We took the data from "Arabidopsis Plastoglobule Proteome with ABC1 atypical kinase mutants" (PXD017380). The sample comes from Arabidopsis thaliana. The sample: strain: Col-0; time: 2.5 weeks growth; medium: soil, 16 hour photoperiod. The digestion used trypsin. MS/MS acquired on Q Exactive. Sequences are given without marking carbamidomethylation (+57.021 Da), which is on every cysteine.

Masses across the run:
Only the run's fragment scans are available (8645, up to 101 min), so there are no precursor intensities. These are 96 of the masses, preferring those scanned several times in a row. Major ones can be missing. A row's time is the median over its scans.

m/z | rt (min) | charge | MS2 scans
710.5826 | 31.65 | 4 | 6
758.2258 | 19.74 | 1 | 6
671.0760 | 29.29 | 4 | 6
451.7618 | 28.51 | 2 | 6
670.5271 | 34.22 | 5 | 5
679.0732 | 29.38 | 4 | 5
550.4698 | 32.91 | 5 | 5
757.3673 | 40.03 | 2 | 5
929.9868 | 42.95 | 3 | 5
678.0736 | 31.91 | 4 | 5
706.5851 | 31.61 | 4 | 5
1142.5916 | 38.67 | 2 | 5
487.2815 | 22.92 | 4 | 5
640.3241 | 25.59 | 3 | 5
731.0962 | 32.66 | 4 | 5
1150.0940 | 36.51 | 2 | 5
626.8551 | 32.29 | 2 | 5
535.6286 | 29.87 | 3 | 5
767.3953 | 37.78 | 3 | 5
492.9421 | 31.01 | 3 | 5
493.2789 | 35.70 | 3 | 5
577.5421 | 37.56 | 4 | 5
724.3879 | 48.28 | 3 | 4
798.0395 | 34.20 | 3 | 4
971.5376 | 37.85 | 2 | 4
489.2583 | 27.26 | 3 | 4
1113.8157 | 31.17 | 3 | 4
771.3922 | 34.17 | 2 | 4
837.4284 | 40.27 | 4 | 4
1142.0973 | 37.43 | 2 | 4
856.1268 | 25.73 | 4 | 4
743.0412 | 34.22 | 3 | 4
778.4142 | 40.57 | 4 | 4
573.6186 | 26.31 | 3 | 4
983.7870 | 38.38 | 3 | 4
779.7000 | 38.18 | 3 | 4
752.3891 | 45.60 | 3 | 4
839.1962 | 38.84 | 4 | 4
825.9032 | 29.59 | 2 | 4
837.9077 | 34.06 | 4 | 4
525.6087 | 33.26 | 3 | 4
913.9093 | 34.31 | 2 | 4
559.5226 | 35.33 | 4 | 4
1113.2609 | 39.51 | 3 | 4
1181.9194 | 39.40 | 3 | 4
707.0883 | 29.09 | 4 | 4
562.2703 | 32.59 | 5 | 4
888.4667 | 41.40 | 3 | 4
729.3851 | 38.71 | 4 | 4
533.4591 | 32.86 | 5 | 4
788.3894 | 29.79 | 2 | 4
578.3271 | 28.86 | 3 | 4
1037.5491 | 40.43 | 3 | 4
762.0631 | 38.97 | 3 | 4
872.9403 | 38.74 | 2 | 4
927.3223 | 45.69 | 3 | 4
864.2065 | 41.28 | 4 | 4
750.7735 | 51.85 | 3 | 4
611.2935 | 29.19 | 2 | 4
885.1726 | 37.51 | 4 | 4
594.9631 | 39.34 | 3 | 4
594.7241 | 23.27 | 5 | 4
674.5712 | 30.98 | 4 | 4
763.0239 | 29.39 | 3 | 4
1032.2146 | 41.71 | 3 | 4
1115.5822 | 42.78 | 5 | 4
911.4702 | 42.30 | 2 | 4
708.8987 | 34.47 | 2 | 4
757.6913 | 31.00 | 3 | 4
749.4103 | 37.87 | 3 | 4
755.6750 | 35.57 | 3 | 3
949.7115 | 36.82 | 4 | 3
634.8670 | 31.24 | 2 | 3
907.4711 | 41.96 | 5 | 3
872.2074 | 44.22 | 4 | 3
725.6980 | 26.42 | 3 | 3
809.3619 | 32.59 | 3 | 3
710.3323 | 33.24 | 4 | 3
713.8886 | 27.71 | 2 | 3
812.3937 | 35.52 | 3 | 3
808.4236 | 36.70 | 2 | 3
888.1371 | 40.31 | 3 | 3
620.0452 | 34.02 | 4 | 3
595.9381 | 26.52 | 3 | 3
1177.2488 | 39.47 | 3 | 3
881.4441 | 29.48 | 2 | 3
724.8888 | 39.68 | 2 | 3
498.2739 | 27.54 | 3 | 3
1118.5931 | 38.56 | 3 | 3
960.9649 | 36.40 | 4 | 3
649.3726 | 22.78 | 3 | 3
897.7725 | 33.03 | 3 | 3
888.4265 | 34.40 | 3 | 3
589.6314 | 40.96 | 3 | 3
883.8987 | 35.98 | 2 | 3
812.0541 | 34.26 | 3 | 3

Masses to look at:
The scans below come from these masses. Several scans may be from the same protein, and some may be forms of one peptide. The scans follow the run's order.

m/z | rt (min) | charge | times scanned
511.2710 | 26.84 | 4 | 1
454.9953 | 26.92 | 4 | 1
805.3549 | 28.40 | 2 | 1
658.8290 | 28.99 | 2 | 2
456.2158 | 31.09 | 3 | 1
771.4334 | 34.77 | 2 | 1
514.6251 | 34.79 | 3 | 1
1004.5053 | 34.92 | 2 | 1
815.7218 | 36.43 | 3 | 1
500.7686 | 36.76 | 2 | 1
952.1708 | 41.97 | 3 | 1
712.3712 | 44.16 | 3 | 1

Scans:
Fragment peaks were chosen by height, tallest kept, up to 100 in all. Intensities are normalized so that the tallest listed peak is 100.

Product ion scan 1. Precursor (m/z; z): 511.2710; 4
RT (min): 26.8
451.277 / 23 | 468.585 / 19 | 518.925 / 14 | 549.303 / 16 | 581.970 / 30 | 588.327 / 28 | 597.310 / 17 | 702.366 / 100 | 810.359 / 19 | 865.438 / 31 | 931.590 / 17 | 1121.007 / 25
Assignments:
  588.33 y4+
  702.37 y5+
  865.44 y6+
Sequences that fit:
- NGKPNKPDVNLYNHYLR	0.60
From: Pentatricopeptide repeat-containing protein At1g26460, mitochondrial (At1g26460, Q9FZD1), if the peptide is right

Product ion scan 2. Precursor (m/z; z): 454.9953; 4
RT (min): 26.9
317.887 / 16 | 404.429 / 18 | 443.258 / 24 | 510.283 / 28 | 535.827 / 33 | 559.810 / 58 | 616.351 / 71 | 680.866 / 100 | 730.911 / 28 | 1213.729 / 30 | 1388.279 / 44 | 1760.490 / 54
Assignments:
  443.26 y4+
  559.81 y10++
  616.35 y11++
  680.87 y12++
Sequences that fit:
- IDEVELVEGRPHPAQK	0.90
From: 16S rRNA processing protein RimM family (C24_LOCUS24707, A0A5S9YCN4)

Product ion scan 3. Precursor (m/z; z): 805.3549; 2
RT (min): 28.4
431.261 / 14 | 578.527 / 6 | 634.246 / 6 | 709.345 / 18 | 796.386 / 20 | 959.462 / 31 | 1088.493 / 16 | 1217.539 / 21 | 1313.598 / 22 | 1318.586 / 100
Assignments:
  431.26 y4+
  634.25 b5-NH3+
  709.35 y6+
  796.39 y7+
  959.46 y8+
  1088.49 y9+
  1217.54 y10+
  1318.59 y11+
Sequences that fit:
- YQTEEYSYDAVNK	0.99
From: Alkaline/neutral invertase E, chloroplastic (INVE, Q9FK88)

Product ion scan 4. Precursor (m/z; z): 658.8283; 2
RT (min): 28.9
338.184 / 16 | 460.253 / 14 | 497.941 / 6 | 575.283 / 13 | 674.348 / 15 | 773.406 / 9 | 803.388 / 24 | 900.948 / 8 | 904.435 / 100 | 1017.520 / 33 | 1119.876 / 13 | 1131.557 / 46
Assignments:
  460.25 y4+
  575.28 y5+
  674.35 y6+
  803.39 y7+
  904.44 y8+
  1017.52 y9+
  1131.56 y10+
Sequences that fit:
- NANLTEVDVADR	0.99
From: Aminopeptidase P2 (APP2, Q8RY11)

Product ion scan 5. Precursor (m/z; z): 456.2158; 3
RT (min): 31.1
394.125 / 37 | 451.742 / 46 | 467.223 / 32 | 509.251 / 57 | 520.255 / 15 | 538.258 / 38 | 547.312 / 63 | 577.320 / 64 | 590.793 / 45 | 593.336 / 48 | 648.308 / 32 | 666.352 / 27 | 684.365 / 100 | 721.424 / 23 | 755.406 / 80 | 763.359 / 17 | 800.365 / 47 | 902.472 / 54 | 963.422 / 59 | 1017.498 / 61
Assignments:
  394.13 int. DYD
  451.74 y8++
  467.22 int. HTLD
  509.25 y9++
  547.31 y5+
  590.79 y10++
  648.31 y11++
  666.35 y6-H2O+
  684.37 y6+
  755.41 y7+
  902.47 y8+
  1017.50 y9+
Sequences that fit:
- ADYDFAHTLDAK	0.99
From: Protein disulfide isomerase-like 1-2 (PDIL1-2, Q9SRG3)

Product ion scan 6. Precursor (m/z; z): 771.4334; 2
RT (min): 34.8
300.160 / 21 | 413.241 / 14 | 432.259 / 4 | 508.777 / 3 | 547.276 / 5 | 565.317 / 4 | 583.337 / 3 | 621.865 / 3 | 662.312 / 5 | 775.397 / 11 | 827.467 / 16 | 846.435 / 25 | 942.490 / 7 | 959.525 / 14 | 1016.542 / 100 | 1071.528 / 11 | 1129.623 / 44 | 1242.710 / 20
Assignments:
  300.16 b3+
  413.24 b4+
  432.26 y3+
  508.78 y9++
  565.32 y10++
  621.87 y11++
  662.31 y5+
  775.40 y6+
  846.44 y7+
  942.49 y8-NH3+
  959.53 y8+
  1016.54 y9+
  1129.62 y10+
  1242.71 y11+
Sequences that fit:
- EAVLIGIALDDEKR	0.99
From: Organellar oligopeptidase A, chloroplastic/mitochondrial (OOP, Q94AM1)

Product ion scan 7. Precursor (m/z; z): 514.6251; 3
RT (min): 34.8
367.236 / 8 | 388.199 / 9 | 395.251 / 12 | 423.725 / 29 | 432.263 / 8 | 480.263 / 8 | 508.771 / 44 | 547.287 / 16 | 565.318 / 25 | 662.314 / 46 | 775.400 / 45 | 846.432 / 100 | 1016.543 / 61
The same neutral mass as scan 6, at another charge and at about the same time. The peaks in common include scan 6's y3+, y5+, y6+, y7+, y9+, y9++ and y10++.
Assignments:
  388.20 y6++
  423.73 y7++
  432.26 y3+
  480.26 y8++
  508.77 y9++
  547.29 y4+
  565.32 y10++
  662.31 y5+
  775.40 y6+
  846.43 y7+
  1016.54 y9+
Sequences that fit:
- EAVLIGIALDDEKR	0.99
From: Organellar oligopeptidase A, chloroplastic/mitochondrial (OOP, Q94AM1)

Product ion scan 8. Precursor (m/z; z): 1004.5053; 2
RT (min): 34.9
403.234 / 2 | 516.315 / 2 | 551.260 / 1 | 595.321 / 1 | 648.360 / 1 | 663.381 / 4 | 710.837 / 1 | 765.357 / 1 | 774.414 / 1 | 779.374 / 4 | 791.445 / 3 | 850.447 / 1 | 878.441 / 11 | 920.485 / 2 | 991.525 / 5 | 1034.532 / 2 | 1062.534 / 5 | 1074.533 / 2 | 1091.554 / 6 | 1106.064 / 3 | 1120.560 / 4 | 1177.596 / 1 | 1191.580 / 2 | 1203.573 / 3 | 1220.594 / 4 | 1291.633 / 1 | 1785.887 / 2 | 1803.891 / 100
Assignments:
  1062.53 y9+
  1203.57 b12+
  1220.59 y11+
Sequences that fit:
- M[Oxidation]ITEPSLTGISGM[Oxidation]VNRNR	0.40
From: Scarecrow-like protein 9 (SCL9, O80933), if the peptide is right

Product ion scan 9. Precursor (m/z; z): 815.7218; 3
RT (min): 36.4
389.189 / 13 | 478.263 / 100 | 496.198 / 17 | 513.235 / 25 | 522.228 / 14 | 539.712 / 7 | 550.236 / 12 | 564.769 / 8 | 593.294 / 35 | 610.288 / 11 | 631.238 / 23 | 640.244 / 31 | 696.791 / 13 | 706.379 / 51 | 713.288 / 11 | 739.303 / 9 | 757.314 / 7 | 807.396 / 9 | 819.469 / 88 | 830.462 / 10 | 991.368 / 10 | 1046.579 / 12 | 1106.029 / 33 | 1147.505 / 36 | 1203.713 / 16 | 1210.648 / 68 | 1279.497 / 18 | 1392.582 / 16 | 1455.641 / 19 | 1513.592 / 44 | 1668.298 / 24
Assignments:
  478.26 y4+
  593.29 y5+
  706.38 y6+
  713.29 int. PEEGHY
  819.47 y7+
  1046.58 y9+
  1106.03 y19++
  1513.59 b13+
Sequences that fit:
- FSPEEGHYYDSSNILLDPYAK	0.90
From: Isoamylase 1, chloroplastic (ISA1, O04196)

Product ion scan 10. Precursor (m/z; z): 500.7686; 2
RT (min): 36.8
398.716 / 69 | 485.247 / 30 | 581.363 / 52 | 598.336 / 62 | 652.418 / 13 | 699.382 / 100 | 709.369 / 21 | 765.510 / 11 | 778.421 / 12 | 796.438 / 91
Assignments:
  398.72 y6++
  485.25 y3+
  598.34 y4+
  699.38 y5+
  778.42 y6-H2O+
  796.44 y6+
Sequences that fit:
- GFPTIYFR	0.99
From: Protein disulfide isomerase-like 1-2 (PDIL1-2, Q9SRG3)

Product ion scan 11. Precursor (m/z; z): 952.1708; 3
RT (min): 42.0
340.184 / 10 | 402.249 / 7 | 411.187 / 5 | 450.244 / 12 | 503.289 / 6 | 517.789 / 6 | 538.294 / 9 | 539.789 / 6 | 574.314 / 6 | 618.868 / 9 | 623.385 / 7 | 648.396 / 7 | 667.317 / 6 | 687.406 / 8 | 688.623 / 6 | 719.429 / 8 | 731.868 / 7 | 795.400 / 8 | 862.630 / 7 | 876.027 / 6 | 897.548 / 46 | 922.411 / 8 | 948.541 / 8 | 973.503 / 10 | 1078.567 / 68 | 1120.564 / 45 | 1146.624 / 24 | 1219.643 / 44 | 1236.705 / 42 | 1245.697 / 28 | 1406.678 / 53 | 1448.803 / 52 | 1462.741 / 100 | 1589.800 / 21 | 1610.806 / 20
Assignments:
  450.24 y4+
  538.29 b10++
  539.79 y10++
  719.43 b7+
  731.87 y14++
  1078.57 y10+
  1146.62 b11+
  1245.70 b12+
  1462.74 y14+
Sequences that fit:
- VLQGHIALDQAVFPEGTPGFVLDGFAR	0.90
From: Aminopeptidase P2 (APP2, Q8RY11)

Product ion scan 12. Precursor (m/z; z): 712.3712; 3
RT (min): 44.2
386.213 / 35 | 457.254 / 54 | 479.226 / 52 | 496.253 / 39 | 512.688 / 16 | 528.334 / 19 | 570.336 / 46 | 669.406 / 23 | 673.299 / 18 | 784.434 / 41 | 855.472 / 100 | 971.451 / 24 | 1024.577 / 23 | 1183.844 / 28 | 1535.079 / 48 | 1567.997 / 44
Assignments:
  386.21 y4+
  457.25 y5+
  479.23 b6-NH3+
  496.25 b6+
  570.34 y6+
  669.41 y7+
  784.43 y8+
  855.47 y9+
Sequences that fit:
- AGNPGVPTASEWIADVLAPGGR	0.90
From: Aminopeptidase P2 (APP2, Q8RY11)

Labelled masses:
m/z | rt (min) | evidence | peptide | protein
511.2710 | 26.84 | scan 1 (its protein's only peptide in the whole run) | NGKPNKPDVNLYNHYLR (uncertain) | At1g26460, if the peptide is right (rests on one peptide)
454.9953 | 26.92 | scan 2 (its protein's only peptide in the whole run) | IDEVELVEGRPHPAQK | 16S rRNA processing protein RimM family (A0A5S9YCN4) (rests on one peptide)
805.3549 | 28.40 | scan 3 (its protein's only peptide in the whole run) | YQTEEYSYDAVNK | INVE (rests on one peptide)
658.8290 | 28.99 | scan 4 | NANLTEVDVADR | APP2
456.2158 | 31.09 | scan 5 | ADYDFAHTLDAK | PDIL1-2
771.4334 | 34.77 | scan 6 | EAVLIGIALDDEKR | OOP
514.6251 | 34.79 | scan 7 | EAVLIGIALDDEKR | OOP
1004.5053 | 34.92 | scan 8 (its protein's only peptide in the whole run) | M[Oxidation]ITEPSLTGISGM[Oxidation]VNRNR (only a guess) | SCL9, if the peptide is right (rests on one peptide)
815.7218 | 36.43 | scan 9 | FSPEEGHYYDSSNILLDPYAK | ISA1
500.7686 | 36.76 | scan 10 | GFPTIYFR | PDIL1-2
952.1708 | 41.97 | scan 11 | VLQGHIALDQAVFPEGTPGFVLDGFAR | APP2
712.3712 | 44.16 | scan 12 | AGNPGVPTASEWIADVLAPGGR | APP2

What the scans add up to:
- Scans 4, 11 and 12: 3 peptides of Aminopeptidase P2 (APP2, Q8RY11). These scans cover residues 165-186, 445-456 and 538-564 of its 710 residues.
- Scans 5 and 10: 2 peptides of Protein disulfide isomerase-like 1-2 (PDIL1-2, Q9SRG3). These scans cover residues 187-198 and 446-453 of its 508 residues.